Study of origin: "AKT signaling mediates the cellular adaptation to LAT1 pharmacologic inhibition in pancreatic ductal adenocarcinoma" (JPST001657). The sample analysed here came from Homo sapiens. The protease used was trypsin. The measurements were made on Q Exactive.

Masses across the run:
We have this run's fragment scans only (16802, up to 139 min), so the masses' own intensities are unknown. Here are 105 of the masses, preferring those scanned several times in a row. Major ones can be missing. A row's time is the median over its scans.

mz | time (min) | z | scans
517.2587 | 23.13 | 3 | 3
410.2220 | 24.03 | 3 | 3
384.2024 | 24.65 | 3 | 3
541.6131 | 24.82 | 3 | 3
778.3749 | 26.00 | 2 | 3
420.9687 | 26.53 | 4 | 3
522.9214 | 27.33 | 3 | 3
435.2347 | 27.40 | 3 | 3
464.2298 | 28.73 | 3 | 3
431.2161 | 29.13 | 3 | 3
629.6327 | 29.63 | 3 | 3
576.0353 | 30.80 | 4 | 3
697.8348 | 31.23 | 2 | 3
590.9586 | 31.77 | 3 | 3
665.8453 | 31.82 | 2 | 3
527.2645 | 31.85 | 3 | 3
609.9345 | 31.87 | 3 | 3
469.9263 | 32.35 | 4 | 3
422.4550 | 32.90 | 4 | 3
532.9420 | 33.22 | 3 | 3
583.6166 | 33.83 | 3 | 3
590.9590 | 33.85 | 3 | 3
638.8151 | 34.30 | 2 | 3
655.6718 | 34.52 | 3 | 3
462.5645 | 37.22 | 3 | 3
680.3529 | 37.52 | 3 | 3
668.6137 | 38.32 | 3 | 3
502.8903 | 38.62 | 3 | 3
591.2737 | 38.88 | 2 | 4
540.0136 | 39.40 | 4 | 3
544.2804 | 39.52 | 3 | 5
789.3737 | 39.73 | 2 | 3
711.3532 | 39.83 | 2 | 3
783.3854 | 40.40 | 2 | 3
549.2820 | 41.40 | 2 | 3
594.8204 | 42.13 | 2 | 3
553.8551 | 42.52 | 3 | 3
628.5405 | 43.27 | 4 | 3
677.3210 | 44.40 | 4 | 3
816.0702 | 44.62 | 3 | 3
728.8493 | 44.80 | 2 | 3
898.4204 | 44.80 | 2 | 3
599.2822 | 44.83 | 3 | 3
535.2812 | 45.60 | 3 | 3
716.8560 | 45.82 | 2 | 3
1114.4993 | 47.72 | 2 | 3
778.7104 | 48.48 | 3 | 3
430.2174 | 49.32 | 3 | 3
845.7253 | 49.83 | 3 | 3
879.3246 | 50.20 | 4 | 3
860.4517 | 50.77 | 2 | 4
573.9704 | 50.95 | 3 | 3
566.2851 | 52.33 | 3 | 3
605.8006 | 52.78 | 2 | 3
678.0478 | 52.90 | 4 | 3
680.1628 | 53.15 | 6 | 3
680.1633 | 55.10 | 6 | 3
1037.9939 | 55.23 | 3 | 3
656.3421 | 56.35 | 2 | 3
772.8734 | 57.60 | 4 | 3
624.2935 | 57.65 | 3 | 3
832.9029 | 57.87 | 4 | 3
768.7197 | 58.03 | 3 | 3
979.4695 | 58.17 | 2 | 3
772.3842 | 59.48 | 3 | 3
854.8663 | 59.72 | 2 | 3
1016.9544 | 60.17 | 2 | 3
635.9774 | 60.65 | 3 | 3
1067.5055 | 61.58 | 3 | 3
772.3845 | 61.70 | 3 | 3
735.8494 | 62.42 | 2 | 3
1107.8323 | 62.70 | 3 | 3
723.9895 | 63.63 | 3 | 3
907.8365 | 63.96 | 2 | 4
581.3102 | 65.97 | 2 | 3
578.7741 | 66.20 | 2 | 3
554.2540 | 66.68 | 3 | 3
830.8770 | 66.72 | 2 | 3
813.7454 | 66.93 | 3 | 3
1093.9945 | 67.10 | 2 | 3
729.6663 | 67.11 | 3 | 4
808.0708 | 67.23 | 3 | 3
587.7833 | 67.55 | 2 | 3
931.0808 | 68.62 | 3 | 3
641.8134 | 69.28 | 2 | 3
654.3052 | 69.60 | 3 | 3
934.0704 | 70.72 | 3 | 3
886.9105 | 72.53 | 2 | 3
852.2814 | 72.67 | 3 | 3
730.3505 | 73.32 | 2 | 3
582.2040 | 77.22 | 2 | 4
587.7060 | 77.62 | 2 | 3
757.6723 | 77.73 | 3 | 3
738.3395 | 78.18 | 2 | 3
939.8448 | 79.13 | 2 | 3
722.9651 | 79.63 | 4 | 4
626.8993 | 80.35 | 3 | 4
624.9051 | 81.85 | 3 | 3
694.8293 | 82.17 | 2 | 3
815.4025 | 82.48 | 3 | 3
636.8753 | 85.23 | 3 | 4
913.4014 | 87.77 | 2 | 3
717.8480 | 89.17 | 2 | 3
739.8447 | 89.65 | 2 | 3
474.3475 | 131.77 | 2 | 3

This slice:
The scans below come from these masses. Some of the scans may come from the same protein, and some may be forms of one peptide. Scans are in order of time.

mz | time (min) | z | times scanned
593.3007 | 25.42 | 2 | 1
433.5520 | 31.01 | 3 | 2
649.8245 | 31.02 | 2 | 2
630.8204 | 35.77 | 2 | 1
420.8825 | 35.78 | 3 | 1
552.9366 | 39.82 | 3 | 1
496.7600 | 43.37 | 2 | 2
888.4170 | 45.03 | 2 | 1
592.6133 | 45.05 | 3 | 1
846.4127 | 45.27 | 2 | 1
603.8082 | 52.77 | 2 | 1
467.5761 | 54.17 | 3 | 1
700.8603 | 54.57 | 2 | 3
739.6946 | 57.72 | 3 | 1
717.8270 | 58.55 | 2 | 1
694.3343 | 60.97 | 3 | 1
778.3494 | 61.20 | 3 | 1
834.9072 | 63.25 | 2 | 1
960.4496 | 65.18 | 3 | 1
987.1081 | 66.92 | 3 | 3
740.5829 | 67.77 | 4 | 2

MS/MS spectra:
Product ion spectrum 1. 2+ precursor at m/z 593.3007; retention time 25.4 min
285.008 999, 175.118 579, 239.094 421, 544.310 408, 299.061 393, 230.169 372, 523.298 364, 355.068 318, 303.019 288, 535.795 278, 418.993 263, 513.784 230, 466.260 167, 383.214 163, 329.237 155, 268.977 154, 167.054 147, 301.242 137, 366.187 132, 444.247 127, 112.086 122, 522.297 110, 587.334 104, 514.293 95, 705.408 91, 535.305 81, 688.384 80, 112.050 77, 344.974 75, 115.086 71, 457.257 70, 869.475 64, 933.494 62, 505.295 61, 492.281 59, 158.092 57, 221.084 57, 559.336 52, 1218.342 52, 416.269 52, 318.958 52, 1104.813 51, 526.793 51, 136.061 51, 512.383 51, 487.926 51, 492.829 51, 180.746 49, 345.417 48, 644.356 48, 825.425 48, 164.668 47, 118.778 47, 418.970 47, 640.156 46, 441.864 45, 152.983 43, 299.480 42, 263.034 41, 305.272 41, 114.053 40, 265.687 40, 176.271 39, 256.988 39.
Peptide candidates:
1. (+229.16)-VSGNTS(+79.97)RR | fairly confident, 85%
2. (+229.16)-VSGNT(+79.97)SRR | doubtful, 10%
Too few site-determining ions to place the modification firmly.
Protein: Heterogeneous nuclear ribonucleoproteins C1/C2 (HNRNPC, P07910)
Ion assignments (best match):
ion	m/z
y1	175.12
b1	329.24
b2	416.27
b4	587.33
b5	688.38
y1-NH3	158.09
b7-H3PO4 2+	457.26
a1	301.24
a4	559.34
prec-H3PO4 2+	544.31
Imm-R-NH3	112.09
tag ion	230.17

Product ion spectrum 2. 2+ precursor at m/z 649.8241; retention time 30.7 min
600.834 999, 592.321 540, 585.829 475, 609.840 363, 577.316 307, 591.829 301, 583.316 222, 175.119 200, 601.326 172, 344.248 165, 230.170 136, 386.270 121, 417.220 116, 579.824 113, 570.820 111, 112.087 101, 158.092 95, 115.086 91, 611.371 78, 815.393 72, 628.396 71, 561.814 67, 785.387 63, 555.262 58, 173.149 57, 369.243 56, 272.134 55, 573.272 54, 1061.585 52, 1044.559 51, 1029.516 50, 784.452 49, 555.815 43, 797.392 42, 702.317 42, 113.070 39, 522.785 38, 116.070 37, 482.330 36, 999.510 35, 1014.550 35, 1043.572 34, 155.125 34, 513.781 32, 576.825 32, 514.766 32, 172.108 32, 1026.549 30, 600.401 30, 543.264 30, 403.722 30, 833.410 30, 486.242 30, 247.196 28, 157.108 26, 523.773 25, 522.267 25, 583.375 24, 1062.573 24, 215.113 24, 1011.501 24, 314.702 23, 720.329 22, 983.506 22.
Peptide candidates:
1. (+229.16)-RLESS(+79.97)GAGGR | fairly confident, 90%
2. (+229.16)-RLES(+79.97)SGAGGR | doubtful, 5%
Too few site-determining ions to place the modification firmly.
Protein: Myeloid leukemia factor 2 (MLF2, Q15773)
Ion assignments (best match):
ion	m/z
y1	175.12
y5	417.22
b1	386.27
b3	628.40
y1-H2O	157.11
y1-NH3	158.09
y2-NH3	215.11
y3-NH3	272.13
y6-H3PO4	486.24
y7-H3PO4	573.27
y8-H3PO4	702.32
y9-H3PO4	815.39
b2-NH3	482.33
b3-NH3	611.37
b5-H3PO4	784.45
b9-H3PO4	1026.55
b9-H3PO4 2+	513.78
a3	600.40
prec-H3PO4 2+	600.83
Imm-R-NH3	112.09
tag ion	230.17

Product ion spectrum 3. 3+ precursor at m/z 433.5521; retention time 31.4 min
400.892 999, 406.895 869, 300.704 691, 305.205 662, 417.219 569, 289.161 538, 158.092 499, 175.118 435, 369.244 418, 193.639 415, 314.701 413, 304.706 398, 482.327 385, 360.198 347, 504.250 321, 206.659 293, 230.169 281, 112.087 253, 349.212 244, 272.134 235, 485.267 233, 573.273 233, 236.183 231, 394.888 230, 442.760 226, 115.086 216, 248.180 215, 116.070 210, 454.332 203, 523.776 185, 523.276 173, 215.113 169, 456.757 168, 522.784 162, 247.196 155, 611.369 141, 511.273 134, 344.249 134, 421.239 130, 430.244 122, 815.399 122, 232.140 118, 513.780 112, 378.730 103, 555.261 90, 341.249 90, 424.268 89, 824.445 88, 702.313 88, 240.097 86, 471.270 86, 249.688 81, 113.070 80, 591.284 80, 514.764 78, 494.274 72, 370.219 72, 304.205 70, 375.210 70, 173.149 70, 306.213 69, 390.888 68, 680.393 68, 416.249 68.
Peptide candidates:
1. (+229.16)-RLES(+79.97)SGAGGR | confident, 99%
Protein: Myeloid leukemia factor 2 (MLF2, Q15773)
Ion assignments:
ion	m/z
y1	175.12
y2	232.14
y3	289.16
y4	360.20
y5	417.22
y6	504.25
b1 2+	193.64
b3 2+	314.70
y1-NH3	158.09
y2-NH3	215.11
y3-NH3	272.13
y7-H3PO4	573.27
y8-H3PO4	702.31
y9-H3PO4	815.40
b2-NH3	482.33
b3-NH3	611.37
b4-H3PO4 2+	349.21
b6-H3PO4 2+	421.24
b7-H3PO4 2+	456.76
b8-H3PO4 2+	485.27
b9-H3PO4 2+	513.78
prec-H3PO4 3+	400.89
Imm-R-NH3	112.09
tag ion	230.17

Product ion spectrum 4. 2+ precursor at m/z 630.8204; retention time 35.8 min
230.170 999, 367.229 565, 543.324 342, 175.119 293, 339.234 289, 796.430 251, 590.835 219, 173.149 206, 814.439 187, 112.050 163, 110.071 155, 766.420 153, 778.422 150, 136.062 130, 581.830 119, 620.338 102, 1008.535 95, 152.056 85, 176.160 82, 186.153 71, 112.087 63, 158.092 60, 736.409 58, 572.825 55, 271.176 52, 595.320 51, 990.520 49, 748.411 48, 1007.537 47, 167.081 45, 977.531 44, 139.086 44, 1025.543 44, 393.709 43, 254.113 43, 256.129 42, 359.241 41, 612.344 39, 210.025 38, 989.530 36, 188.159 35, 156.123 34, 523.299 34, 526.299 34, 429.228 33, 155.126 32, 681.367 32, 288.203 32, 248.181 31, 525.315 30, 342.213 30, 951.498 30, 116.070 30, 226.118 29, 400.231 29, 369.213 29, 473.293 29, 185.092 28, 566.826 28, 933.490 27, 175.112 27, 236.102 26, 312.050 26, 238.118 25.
Peptide candidates:
1. (+229.16)-HPSS(+79.97)PSALR | fairly confident, 95%
2. (+229.16)-HPS(+79.97)SPSALR | doubtful, 5%
Too few site-determining ions to place the modification firmly.
Protein: Vinexin (SORBS3, O60504)
Ion assignments (best match):
ion	m/z
y1	175.12
y2	288.20
y3	359.24
y5	543.32
b1	367.23
y1-NH3	158.09
y2-NH3	271.18
y3-NH3	342.21
y5-H2O	525.32
y5-NH3	526.30
y6-H3PO4	612.34
y8-H3PO4	796.43
b4-H3PO4	620.34
a1	339.23
prec-H3PO4 2+	581.83
int. PSA-H2O	238.12
int. PSA	256.13
int. PSAL	369.21
Imm-H	110.07
Imm-R-NH3	112.09
tag ion	230.17

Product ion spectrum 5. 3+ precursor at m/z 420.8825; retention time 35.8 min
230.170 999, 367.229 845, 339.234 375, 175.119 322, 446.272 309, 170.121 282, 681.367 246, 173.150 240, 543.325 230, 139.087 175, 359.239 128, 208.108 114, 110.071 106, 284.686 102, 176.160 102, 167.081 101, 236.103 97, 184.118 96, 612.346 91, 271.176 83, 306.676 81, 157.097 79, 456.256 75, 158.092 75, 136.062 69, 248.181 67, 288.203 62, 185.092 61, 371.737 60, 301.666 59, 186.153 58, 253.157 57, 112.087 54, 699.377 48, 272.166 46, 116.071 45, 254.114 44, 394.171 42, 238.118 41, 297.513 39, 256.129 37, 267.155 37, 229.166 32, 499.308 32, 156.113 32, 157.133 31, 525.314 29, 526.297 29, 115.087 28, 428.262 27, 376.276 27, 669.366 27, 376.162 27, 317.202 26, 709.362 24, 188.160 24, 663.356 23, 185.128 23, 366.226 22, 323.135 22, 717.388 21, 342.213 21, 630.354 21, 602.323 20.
The same neutral mass as scan 4, in a different charge state and at about the same time. A modification may sit on another residue here, which would move the fragments between the two sites. Shared peaks include scan 4's b1, y1, y2, y3 and y5.
Peptide candidates:
1. (+229.16)-HPS(+79.97)SPSALR | tentative, 55%
2. (+229.16)-HPSS(+79.97)PSALR | tentative, 45%
Too few site-determining ions to place the modification firmly.
Protein: Vinexin (SORBS3, O60504)
Ion assignments (best match):
ion	m/z
y1	175.12
y2	288.20
y3	359.24
y4	446.27
y5	543.33
y5 2+	272.17
y6	630.35
b1	367.23
b1 2+	184.12
y1-NH3	158.09
y2-NH3	271.18
y3-NH3	342.21
y4-H2O	428.26
y5-H2O	525.31
y5-NH3	526.30
y6-H2O	612.35
y6-H2O 2+	306.68
y7-H3PO4	699.38
b3-H3PO4 2+	267.16
b5-H3PO4	717.39
a1	339.23
int. SP-CO	157.10
int. AL-CO	157.13
int. SP-H2O	167.08
int. SP	185.09
int. AL	185.13
int. PSA-H2O	238.12
int. PSA	256.13
Imm-H	110.07
Imm-R-NH3	112.09
tag ion	230.17

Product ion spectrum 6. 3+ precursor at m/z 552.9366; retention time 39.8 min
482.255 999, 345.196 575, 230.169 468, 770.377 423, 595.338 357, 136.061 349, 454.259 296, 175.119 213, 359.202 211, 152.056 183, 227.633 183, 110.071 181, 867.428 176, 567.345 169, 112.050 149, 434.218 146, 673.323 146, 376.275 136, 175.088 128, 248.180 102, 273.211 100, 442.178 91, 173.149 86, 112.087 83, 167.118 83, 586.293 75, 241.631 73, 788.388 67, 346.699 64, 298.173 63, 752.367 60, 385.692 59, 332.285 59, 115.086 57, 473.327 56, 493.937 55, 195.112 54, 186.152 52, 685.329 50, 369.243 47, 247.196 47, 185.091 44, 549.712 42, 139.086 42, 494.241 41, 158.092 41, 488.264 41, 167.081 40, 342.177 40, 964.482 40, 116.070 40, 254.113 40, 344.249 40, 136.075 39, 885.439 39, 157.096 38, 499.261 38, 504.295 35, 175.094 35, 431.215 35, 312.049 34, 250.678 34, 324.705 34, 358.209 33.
Peptide candidates:
1. (+229.16)-DHLPPPSSAS(+79.97)PSR | fairly confident, 85%
2. (+229.16)-DHLPPPSS(+79.97)ASPSR | doubtful, 10%
Too few site-determining ions to place the modification firmly.
Protein: UV-stimulated scaffold protein A (UVSSA, Q2YD98)
Ion assignments (best match):
ion	m/z
y1	175.12
y3	359.20
b1	345.20
b2	482.26
b2 2+	241.63
b3	595.34
b3 2+	298.17
b4 2+	346.70
y1-NH3	158.09
y3-NH3	342.18
y5-H3PO4	499.26
y6-H3PO4	586.29
y7-H3PO4	673.32
y8-H3PO4	770.38
y8-H3PO4 2+	385.69
y9-H3PO4	867.43
y9-H3PO4 2+	434.22
y10-H3PO4	964.48
a2	454.26
a3	567.35
int. PS-CO	157.10
int. PS-H2O	167.08
int. PP-CO	167.12
int. PS	185.09
int. PP	195.11
Imm-H	110.07
Imm-R-NH3	112.09
tag ion	230.17

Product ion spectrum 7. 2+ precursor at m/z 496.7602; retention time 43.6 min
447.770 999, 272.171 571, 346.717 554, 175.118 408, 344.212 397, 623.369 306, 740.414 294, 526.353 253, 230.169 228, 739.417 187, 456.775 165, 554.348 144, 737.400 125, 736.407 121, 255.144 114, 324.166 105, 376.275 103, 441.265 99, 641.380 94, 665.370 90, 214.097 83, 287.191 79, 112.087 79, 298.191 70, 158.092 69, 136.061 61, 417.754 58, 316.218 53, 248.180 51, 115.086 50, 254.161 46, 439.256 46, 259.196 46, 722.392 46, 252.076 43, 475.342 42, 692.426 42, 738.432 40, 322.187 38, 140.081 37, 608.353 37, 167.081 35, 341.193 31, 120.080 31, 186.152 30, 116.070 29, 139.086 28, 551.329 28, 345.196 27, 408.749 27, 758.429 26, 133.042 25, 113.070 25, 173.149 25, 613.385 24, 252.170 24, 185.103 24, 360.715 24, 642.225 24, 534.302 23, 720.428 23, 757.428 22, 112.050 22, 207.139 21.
Peptide candidates:
1. (+229.16)-GGPLS(+79.97)PR | confident, 99%
Protein: Trinucleotide repeat-containing gene 18 protein (TNRC18, O15417)
Ion assignments:
ion	m/z
y1	175.12
y2	272.17
b1	287.19
b2	344.21
b3	441.27
b4	554.35
y1-NH3	158.09
y2-H2O	254.16
y2-NH3	255.14
y3-H3PO4	341.19
y5-H3PO4	551.33
y6-H3PO4	608.35
b5-H3PO4	623.37
b6-H3PO4	720.43
a1	259.20
a2	316.22
a4	526.35
prec-H3PO4 2+	447.77
Imm-R-NH3	112.09
tag ion	230.17

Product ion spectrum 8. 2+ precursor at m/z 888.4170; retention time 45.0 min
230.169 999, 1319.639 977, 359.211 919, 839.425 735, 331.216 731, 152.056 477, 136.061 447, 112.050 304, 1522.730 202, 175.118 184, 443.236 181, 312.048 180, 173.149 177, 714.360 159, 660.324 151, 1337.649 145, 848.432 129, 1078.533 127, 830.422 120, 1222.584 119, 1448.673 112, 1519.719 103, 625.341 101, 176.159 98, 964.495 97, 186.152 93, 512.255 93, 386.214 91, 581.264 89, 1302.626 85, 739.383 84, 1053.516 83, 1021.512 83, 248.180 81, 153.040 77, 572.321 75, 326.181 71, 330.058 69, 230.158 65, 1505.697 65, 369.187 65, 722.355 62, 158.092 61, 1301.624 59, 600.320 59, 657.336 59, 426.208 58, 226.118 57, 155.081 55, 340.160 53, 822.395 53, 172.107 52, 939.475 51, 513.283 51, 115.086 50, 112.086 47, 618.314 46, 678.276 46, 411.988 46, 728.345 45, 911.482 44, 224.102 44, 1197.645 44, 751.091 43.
Peptide candidates:
1. (+229.16)-EPGSGGPQNLS(+79.97)GPGGR | confident, 99%
Protein: Nonsense-mediated mRNA decay factor SMG9 (SMG9, Q9H0W8)
Ion assignments:
ion	m/z
y1	175.12
y4	386.21
y5	443.24
b1	359.21
b3	513.28
b4	600.32
b5	657.34
b6	714.36
b8	939.48
b9	1053.52
y1-NH3	158.09
y4-NH3	369.19
y5-NH3	426.21
y6-H3PO4	512.26
y7-H3PO4	625.34
y8-H3PO4	739.38
y10-H3PO4	964.50
y11-H3PO4	1021.51
y12-H3PO4	1078.53
y14-H3PO4	1222.58
y15-H3PO4	1319.64
y15-H3PO4 2+	660.32
a1	331.22
a4	572.32
a8	911.48
prec-H3PO4 2+	839.43
int. PG	155.08
int. PQ	226.12
int. PQN	340.16
Imm-R-NH3	112.09
tag ion	230.17

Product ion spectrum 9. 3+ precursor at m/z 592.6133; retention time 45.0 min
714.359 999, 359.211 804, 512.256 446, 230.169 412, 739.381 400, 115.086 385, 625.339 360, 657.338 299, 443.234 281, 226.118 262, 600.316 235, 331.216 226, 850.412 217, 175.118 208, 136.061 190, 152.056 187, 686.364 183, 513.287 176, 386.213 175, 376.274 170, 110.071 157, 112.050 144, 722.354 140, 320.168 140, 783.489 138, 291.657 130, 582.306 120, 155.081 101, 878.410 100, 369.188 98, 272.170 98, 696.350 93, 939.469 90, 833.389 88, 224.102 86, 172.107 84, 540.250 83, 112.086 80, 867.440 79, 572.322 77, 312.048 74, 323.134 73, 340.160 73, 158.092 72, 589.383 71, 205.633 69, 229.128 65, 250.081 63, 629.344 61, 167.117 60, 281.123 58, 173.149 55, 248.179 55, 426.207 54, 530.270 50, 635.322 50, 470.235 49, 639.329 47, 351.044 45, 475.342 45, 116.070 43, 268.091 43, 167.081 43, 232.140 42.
Same neutral mass as scan 8, at another charge and at about the same time. Shared peaks include that scan's b3, b4, b5, b6, b8, y1, y4 and y5.
Peptide candidates:
1. (+229.16)-EPGSGGPQNLS(+79.97)GPGGR | confident, 99%
Protein: Nonsense-mediated mRNA decay factor SMG9 (SMG9, Q9H0W8)
Ion assignments:
ion	m/z
y1	175.12
y2	232.14
y4	386.21
y5	443.23
b1	359.21
b3	513.29
b4	600.32
b5	657.34
b6	714.36
b8	939.47
y1-NH3	158.09
y4-NH3	369.19
y5-NH3	426.21
y6-H3PO4	512.26
y7-H3PO4	625.34
y8-H3PO4	739.38
y9-H3PO4	867.44
b4-H2O	582.31
b5-H2O	639.33
b6-H2O	696.35
a1	331.22
a4	572.32
a5	629.34
a6	686.36
int. PG	155.08
int. PQ	226.12
int. PQN	340.16
Imm-R-NH3	112.09
tag ion	230.17

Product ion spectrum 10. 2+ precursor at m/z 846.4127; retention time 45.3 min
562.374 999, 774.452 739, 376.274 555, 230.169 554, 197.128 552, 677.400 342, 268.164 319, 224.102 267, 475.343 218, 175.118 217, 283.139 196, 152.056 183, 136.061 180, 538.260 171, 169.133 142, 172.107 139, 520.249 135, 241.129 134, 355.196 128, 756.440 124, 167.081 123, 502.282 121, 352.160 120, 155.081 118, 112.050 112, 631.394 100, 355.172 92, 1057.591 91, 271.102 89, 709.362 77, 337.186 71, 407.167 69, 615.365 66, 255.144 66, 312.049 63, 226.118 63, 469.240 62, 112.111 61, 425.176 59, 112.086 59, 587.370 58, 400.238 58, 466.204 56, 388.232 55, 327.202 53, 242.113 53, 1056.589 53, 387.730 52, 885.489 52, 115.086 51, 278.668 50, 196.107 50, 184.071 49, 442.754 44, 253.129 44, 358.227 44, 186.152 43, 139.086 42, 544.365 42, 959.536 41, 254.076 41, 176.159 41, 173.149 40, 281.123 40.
Peptide candidates:
1. (+229.16)-GAGSIAGAS(+79.97)AS(+79.97)PK(+229.16) | doubtful, 30%
2. (+229.16)-QGSGS(+79.97)RQSPSHVR | doubtful, 10%
3. none of these | tentative, 60%
More than one peptide fits the precursor and some of the fragments.
Protein: Desmoplakin (DSP, P15924), if the peptide is right
Ion assignments (best match):
ion	m/z
y1	376.27
b2	358.23
b4	502.28
b5	615.37
y6-H2O 2+	466.20
a5	587.37
tag ion	230.17

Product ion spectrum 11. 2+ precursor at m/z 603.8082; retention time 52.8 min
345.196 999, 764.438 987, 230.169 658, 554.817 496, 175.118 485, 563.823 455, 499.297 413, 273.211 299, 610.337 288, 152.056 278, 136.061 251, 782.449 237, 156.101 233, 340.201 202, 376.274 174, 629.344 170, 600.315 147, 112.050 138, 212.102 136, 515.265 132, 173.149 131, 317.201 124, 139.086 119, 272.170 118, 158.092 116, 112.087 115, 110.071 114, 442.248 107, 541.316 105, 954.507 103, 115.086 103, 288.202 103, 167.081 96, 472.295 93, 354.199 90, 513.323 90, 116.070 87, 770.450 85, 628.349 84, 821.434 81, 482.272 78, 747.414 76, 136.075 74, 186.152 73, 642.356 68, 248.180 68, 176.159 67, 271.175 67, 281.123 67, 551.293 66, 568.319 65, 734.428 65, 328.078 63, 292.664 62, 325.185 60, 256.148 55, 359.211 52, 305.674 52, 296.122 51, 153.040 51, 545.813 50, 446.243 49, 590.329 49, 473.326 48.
Peptide candidates:
1. (+229.16)-DPVS(+79.97)PNLR | confident, 99%
Protein: Isoform 2 of Polycomb protein EED (EED, O75530-2)
Ion assignments:
ion	m/z
y1	175.12
y2	288.20
y4	499.30
b1	345.20
b2	442.25
b3	541.32
y1-NH3	158.09
y2-NH3	271.18
y4-NH3	482.27
y5-H3PO4	568.32
y7-H3PO4	764.44
b4-H3PO4	610.34
b6-H3PO4	821.43
a1	317.20
a3	513.32
prec-H3PO4 2+	554.82
int. PN	212.10
int. PNL	325.19
Imm-R-NH3	112.09
tag ion	230.17

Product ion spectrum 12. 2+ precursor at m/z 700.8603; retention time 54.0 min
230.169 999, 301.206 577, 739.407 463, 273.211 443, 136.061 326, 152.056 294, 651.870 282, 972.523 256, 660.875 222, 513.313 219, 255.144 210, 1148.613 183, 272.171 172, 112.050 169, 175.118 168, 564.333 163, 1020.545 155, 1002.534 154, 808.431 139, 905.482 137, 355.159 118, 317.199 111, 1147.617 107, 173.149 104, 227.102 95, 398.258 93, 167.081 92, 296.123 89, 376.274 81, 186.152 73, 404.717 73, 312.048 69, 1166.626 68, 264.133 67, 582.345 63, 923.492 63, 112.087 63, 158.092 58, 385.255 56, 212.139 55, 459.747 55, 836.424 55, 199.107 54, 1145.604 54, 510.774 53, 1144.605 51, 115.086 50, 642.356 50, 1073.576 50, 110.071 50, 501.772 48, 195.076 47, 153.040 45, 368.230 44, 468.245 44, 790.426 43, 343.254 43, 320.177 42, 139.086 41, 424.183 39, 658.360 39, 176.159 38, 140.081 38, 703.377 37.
Peptide candidates:
1. (+229.16)-APPS(+79.97)PEQLPR | confident, 99%
Protein: Chromodomain-helicase-DNA-binding protein 5 (CHD5, Q8TDI0)
Ion assignments:
ion	m/z
y1	175.12
y2	272.17
y3	385.26
y4	513.31
y5	642.36
y6	739.41
b1	301.21
b2	398.26
y1-NH3	158.09
y2-NH3	255.14
y3-NH3	368.23
y7-H3PO4	808.43
y7-H3PO4 2+	404.72
y8-H3PO4	905.48
y9-H3PO4	1002.53
y9-H3PO4 2+	501.77
b4-H3PO4	564.33
b6-H3PO4	790.43
a1	273.21
prec-H3PO4 2+	651.87
int. PE-CO	199.11
int. PE	227.10
int. PEQ	355.16
int. PEQL	468.25
Imm-R-NH3	112.09
tag ion	230.17

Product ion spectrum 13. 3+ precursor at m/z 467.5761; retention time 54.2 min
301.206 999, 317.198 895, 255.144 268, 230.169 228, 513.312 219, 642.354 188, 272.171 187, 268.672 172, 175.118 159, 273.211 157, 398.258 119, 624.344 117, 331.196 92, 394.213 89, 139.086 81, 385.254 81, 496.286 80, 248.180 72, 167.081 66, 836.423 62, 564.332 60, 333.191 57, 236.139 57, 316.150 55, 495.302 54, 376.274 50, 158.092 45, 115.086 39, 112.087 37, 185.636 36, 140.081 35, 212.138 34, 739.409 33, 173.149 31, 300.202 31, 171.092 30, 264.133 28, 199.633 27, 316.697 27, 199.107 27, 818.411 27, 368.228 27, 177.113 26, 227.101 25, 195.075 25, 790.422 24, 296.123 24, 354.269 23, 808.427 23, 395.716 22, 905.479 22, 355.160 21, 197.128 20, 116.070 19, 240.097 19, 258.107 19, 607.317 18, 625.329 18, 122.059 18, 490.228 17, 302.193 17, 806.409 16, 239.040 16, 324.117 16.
Same neutral mass as scan 12, at another charge and at about the same time. Recurring here: that scan's b1, b2, y1, y2, y3, y4, y5 and y6.
Peptide candidates:
1. (+229.16)-APPS(+79.97)PEQLPR | confident, 99%
Protein: Chromodomain-helicase-DNA-binding protein 5 (CHD5, Q8TDI0)
Ion assignments:
ion	m/z
y1	175.12
y2	272.17
y3	385.25
y4	513.31
y5	642.35
y6	739.41
b1	301.21
b2	398.26
y1-NH3	158.09
y2-NH3	255.14
y3-NH3	368.23
y4-H2O	495.30
y4-NH3	496.29
y5-H2O	624.34
y5-NH3	625.33
y7-H3PO4	808.43
y8-H3PO4	905.48
b4-H3PO4	564.33
b6-H3PO4	790.42
a1	273.21
int. PE-CO	199.11
int. PE	227.10
int. EQ-H2O	240.10
int. EQ	258.11
int. PEQ	355.16
Imm-R-NH3	112.09
tag ion	230.17

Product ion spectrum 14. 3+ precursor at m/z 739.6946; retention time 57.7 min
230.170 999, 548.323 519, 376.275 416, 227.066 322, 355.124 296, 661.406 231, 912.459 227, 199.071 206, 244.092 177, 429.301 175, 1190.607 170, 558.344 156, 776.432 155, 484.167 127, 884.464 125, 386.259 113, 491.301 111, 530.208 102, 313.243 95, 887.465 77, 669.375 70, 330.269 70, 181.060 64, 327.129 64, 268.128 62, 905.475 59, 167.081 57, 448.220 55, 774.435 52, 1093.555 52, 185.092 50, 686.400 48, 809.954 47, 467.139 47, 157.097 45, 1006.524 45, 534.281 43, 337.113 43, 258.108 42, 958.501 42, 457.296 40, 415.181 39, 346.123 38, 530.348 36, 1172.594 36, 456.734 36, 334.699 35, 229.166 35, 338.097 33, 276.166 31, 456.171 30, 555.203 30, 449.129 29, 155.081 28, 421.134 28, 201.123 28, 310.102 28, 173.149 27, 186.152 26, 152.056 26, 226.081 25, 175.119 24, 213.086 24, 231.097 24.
Peptide candidates: unassigned

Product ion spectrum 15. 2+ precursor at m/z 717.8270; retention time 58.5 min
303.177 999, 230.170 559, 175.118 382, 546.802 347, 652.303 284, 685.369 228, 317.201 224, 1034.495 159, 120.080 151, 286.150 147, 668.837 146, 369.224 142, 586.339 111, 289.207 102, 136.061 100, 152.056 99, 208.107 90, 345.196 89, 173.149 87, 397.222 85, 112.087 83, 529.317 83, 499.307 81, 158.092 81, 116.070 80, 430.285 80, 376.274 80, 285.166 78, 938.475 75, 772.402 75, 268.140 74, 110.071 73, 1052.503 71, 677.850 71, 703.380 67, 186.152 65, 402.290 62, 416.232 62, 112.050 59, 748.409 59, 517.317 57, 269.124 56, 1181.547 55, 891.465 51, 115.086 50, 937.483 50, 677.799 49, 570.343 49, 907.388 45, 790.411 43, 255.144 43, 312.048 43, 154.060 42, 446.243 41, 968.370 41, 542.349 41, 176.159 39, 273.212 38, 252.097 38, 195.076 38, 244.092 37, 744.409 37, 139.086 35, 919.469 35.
Peptide candidates:
1. (+229.16)-SIS(+79.97)ADSFDQR | fairly confident, 90%
2. (+229.16)-SISADS(+79.97)FDQR | doubtful, 5%
Too few site-determining ions to place the modification firmly.
Protein: B-cell CLL/lymphoma 9 protein (BCL9, O00512)
Ion assignments (best match):
ion	m/z
y1	175.12
y2	303.18
y5	652.30
b1	317.20
b2	430.29
y1-NH3	158.09
y2-H2O	285.17
y2-NH3	286.15
y8-H3PO4	907.39
b3-H3PO4	499.31
b4-H3PO4	570.34
b5-H3PO4	685.37
b6-H3PO4	772.40
b7-H3PO4	919.47
b8-H3PO4	1034.50
a1	289.21
a2	402.29
prec-H3PO4 2+	668.84
int. DQ	244.09
Imm-R-NH3	112.09
Imm-F	120.08
tag ion	230.17

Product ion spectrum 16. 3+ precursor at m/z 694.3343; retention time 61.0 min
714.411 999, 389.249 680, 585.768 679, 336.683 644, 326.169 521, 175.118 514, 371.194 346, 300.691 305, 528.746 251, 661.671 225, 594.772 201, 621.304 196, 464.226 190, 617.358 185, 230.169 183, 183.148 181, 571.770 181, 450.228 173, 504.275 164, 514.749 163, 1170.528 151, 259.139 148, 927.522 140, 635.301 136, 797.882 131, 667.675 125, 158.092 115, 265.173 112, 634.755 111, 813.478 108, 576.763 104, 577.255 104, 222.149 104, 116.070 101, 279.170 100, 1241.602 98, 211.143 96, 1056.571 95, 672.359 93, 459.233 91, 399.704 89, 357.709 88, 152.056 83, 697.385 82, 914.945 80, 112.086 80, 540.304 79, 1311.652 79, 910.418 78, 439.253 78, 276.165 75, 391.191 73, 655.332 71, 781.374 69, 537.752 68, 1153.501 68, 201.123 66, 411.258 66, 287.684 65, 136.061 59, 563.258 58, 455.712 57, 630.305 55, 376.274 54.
Peptide candidates:
1. (+229.16)-GRNDS(+79.97)GEENVPLDLTR | confident, 99%
Protein: Rapamycin-insensitive companion of mTOR (RICTOR, Q6R327)
Ion assignments:
ion	m/z
y1	175.12
y2	276.17
y3	389.25
y4	504.28
y5	617.36
y6	714.41
y6 2+	357.71
y7	813.48
y8	927.52
y9	1056.57
b2 2+	222.15
b3 2+	279.17
b4	672.36
b4 2+	336.68
b9 2+	634.76
y1-NH3	158.09
y2-NH3	259.14
y6-NH3	697.39
y12-H3PO4	1311.65
b3-NH3	540.30
b4-NH3	655.33
b5-H3PO4 2+	371.19
b6-H3PO4 2+	399.70
b7-H3PO4 2+	464.23
b8-H3PO4 2+	528.75
b9-H3PO4	1170.53
b9-H3PO4 2+	585.77
b10-H3PO4 2+	635.30
b13-H3PO4 2+	797.88
prec-H3PO4 3+	661.67
int. PL-CO	183.15
int. PL	211.14
int. PLD	326.17
int. PLDL	439.25
Imm-R-NH3	112.09
tag ion	230.17

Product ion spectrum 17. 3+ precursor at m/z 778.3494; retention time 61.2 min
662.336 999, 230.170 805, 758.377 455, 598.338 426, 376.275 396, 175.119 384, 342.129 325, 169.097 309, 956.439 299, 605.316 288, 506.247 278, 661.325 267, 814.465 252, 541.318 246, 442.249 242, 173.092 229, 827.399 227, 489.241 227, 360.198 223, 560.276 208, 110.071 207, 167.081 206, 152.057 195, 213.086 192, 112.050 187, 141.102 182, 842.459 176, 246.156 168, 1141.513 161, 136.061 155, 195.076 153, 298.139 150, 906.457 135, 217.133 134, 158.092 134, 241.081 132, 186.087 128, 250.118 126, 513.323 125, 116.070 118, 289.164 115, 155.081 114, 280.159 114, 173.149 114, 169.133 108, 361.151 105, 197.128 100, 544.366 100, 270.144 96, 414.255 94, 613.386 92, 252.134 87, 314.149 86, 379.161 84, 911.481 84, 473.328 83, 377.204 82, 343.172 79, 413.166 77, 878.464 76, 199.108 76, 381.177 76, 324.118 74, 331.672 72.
Peptide candidates:
1. (+229.16)-M(+15.99)EVGPFSTGQES(+79.97)PTAENAR | confident, 99%
Protein: Ribosomal biogenesis protein LAS1L (LAS1L, Q9Y4W2)
Ion assignments:
ion	m/z
y1	175.12
y2	246.16
y3	360.20
y4	489.24
y5	560.28
y6	661.33
y7	758.38
b1	377.20
b2	506.25
b3	605.32
b4	662.34
b6	906.46
y1-NH3	158.09
y3-NH3	343.17
y8-H3PO4	827.40
y9-H3PO4	956.44
y11-H3PO4	1141.51
b2-CH4SO	442.25
b3-CH4SO	541.32
b4-CH4SO	598.34
b6-CH4SO	842.46
a6	878.46
int. PTA-H2O	252.13
int. PTA	270.14
tag ion	230.17

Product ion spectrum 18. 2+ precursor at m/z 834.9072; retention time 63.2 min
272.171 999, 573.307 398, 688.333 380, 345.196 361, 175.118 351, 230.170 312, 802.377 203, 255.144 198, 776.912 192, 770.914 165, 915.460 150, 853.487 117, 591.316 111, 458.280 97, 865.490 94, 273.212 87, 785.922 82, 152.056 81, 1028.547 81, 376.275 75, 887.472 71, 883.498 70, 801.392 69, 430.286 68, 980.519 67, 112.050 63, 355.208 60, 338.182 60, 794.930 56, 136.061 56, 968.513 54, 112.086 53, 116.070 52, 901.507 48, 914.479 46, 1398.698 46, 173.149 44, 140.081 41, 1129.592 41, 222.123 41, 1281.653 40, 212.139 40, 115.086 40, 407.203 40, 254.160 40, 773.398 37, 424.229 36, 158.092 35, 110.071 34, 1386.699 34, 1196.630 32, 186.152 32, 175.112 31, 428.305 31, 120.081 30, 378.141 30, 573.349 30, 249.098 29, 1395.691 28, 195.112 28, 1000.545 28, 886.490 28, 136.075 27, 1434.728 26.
Peptide candidates:
1. (+229.16)-DIDN(+0.98)NLIT(+79.97)STPR | fairly confident, 90%
Protein: CTD small phosphatase-like protein 2 (CTDSPL2, Q05D32)
Ion assignments:
ion	m/z
y1	175.12
y2	272.17
b1	345.20
b2	458.28
b3	573.31
b4	688.33
b5	802.38
b6	915.46
b7	1028.55
y1-NH3	158.09
y2-H2O	254.16
y2-NH3	255.14
y3-H2O	355.21
y8-H3PO4	883.50
a2	430.29
a7	1000.55
prec-H3PO4 2+	785.92
Imm-R-NH3	112.09
tag ion	230.17

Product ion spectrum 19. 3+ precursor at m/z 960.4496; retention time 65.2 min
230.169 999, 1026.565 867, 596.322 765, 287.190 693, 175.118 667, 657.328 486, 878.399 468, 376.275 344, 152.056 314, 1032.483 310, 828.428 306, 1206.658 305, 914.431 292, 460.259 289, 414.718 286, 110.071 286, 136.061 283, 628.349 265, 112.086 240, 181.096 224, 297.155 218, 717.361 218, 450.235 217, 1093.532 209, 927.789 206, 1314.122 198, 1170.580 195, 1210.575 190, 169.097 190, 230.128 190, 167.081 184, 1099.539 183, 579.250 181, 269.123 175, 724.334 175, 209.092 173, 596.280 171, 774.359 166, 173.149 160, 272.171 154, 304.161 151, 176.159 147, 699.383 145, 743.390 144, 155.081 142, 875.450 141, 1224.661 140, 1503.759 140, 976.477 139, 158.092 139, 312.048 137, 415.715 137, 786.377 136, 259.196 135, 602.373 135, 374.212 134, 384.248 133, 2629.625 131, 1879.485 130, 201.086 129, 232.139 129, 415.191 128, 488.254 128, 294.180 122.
Peptide candidates:
1. (+229.16)-GPPDFSSDEEREPT(+79.97)PVLGSGAAAAGR | fairly confident, 90%
Protein: Lamina-associated polypeptide 2, isoform alpha (TMPO, P42166)
Ion assignments:
ion	m/z
y1	175.12
y2	232.14
y4	374.21
y9	717.36
y12	1026.57
b1	287.19
b4	596.32
b5	743.39
b8	1032.48
y1-NH3	158.09
y14-H3PO4	1206.66
y18-H3PO4 2+	875.45
y22-H3PO4 2+	1093.53
b14-H3PO4 2+	878.40
a1	259.20
prec-H3PO4 3+	927.79
int. EER	415.19
Imm-R-NH3	112.09
tag ion	230.17

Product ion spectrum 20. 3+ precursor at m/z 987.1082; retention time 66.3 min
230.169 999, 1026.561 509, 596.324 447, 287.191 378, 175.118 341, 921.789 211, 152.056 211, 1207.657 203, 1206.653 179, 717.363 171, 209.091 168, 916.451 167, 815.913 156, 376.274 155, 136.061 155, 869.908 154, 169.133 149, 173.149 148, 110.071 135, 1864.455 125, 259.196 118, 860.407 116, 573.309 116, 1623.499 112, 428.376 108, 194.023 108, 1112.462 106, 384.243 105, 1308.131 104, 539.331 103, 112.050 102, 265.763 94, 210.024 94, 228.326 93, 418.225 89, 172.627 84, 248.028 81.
Against scan 19, the neutral mass is about 79.98 Da heavier. The peaks in common include scan 19's b1, b4, y1, y9 and y12. Moved by the same mass: scan 19's b8 to 1112.46.
Peptide candidates:
1. (+229.16)-GPPDFS(+79.97)SDEEREPT(+79.97)PVLGSGAAAAGR | tentative, 55%
2. (+229.16)-GPPDFSS(+79.97)DEEREPT(+79.97)PVLGSGAAAAGR | doubtful, 30%
Too few site-determining ions to place the modification firmly.
Protein: Lamina-associated polypeptide 2, isoform alpha (TMPO, P42166)
Ion assignments (best match):
ion	m/z
y1	175.12
y7	573.31
y9	717.36
y12	1026.56
b1	287.19
b2	384.24
b4	596.32
b8	1112.46
y14-H3PO4	1206.65
a1	259.20
tag ion	230.17
y14-H3PO4 iso1	1207.66

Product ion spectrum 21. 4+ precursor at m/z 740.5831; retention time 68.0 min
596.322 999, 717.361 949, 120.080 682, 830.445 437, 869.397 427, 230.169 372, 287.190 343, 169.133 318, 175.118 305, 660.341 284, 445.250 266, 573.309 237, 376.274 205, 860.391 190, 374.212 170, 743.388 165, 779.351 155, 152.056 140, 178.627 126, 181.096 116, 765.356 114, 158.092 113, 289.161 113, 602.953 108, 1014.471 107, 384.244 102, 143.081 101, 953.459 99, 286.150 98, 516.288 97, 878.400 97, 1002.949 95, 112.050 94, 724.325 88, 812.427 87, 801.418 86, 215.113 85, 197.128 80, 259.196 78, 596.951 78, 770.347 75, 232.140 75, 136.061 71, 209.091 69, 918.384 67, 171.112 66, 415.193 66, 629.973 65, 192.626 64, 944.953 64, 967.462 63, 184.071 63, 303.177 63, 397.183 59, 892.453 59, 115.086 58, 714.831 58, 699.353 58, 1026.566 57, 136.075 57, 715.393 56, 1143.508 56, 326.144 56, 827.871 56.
Compared with scan 19, this peptide measures about 79.98 Da heavier. Recurring here: that scan's b1, b4, b5, y1, y2, y4, y9 and y12.
Peptide candidates:
1. (+229.16)-GPPDFS(+79.97)SDEEREPT(+79.97)PVLGSGAAAAGR | tentative, 50%
2. (+229.16)-GPPDFSS(+79.97)DEEREPT(+79.97)PVLGSGAAAAGR | tentative, 45%
Too few site-determining ions to place the modification firmly.
Protein: Lamina-associated polypeptide 2, isoform alpha (TMPO, P42166)
Ion assignments (best match):
ion	m/z
y1	175.12
y2	232.14
y3	303.18
y4	374.21
y5	445.25
y6	516.29
y7	573.31
y8	660.34
y9	717.36
y10	830.45
y12	1026.57
b1	287.19
b2	384.24
b4	596.32
b5	743.39
y1-NH3	158.09
y2-NH3	215.11
y3-NH3	286.15
y9-H2O	699.35
b8-H3PO4	1014.47
b9-H3PO4	1143.51
b11-H3PO4 2+	714.83
b12-H3PO4 2+	779.35
b13-H3PO4 2+	827.87
b14-H3PO4 2+	918.38
a1	259.20
a5	715.39
int. AA-CO	115.09
int. AA	143.08
int. PV-CO	169.13
int. LG	171.11
int. PV	197.13
int. EER-H2O	397.18
int. EER	415.19
Imm-F	120.08
tag ion	230.17

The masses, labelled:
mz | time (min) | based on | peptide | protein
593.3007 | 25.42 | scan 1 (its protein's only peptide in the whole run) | (+229.16)-VSGNTS(+79.97)RR (site uncertain) | HNRNPC (rests on one peptide)
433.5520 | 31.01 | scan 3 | (+229.16)-RLES(+79.97)SGAGGR | MLF2
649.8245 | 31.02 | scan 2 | (+229.16)-RLESS(+79.97)GAGGR (site uncertain) | MLF2
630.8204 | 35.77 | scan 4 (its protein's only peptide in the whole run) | (+229.16)-HPSS(+79.97)PSALR (site uncertain) | SORBS3 (rests on one peptide)
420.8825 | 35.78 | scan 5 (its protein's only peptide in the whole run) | (+229.16)-HPS(+79.97)SPSALR (site uncertain) | SORBS3 (rests on one peptide)
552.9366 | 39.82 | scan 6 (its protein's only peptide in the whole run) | (+229.16)-DHLPPPSSAS(+79.97)PSR (site uncertain) | UVSSA (rests on one peptide)
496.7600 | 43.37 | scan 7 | (+229.16)-GGPLS(+79.97)PR | TNRC18
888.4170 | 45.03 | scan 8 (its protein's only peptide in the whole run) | (+229.16)-EPGSGGPQNLS(+79.97)GPGGR | SMG9 (rests on one peptide)
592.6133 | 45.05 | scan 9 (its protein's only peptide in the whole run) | (+229.16)-EPGSGGPQNLS(+79.97)GPGGR | SMG9 (rests on one peptide)
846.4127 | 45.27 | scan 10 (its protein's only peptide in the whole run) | (+229.16)-GAGSIAGAS(+79.97)AS(+79.97)PK(+229.16) (only a guess) | DSP, if the peptide is right (rests on one peptide)
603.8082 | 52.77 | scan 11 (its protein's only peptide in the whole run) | (+229.16)-DPVS(+79.97)PNLR | EED (rests on one peptide)
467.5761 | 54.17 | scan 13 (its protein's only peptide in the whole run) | (+229.16)-APPS(+79.97)PEQLPR | CHD5 (rests on one peptide)
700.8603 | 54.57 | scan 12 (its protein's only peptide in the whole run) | (+229.16)-APPS(+79.97)PEQLPR | CHD5 (rests on one peptide)
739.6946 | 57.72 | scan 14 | unlabelled | -
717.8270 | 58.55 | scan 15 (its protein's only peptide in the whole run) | (+229.16)-SIS(+79.97)ADSFDQR (site uncertain) | BCL9 (rests on one peptide)
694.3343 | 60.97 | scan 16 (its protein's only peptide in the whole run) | (+229.16)-GRNDS(+79.97)GEENVPLDLTR | RICTOR (rests on one peptide)
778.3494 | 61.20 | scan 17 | (+229.16)-M(+15.99)EVGPFSTGQES(+79.97)PTAENAR | LAS1L
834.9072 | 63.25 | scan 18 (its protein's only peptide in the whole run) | (+229.16)-DIDN(+0.98)NLIT(+79.97)STPR | CTDSPL2 (rests on one peptide)
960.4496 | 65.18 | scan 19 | (+229.16)-GPPDFSSDEEREPT(+79.97)PVLGSGAAAAGR | TMPO
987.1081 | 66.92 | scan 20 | (+229.16)-GPPDFS(+79.97)SDEEREPT(+79.97)PVLGSGAAAAGR (site uncertain) | TMPO
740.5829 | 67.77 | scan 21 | (+229.16)-GPPDFS(+79.97)SDEEREPT(+79.97)PVLGSGAAAAGR (site uncertain) | TMPO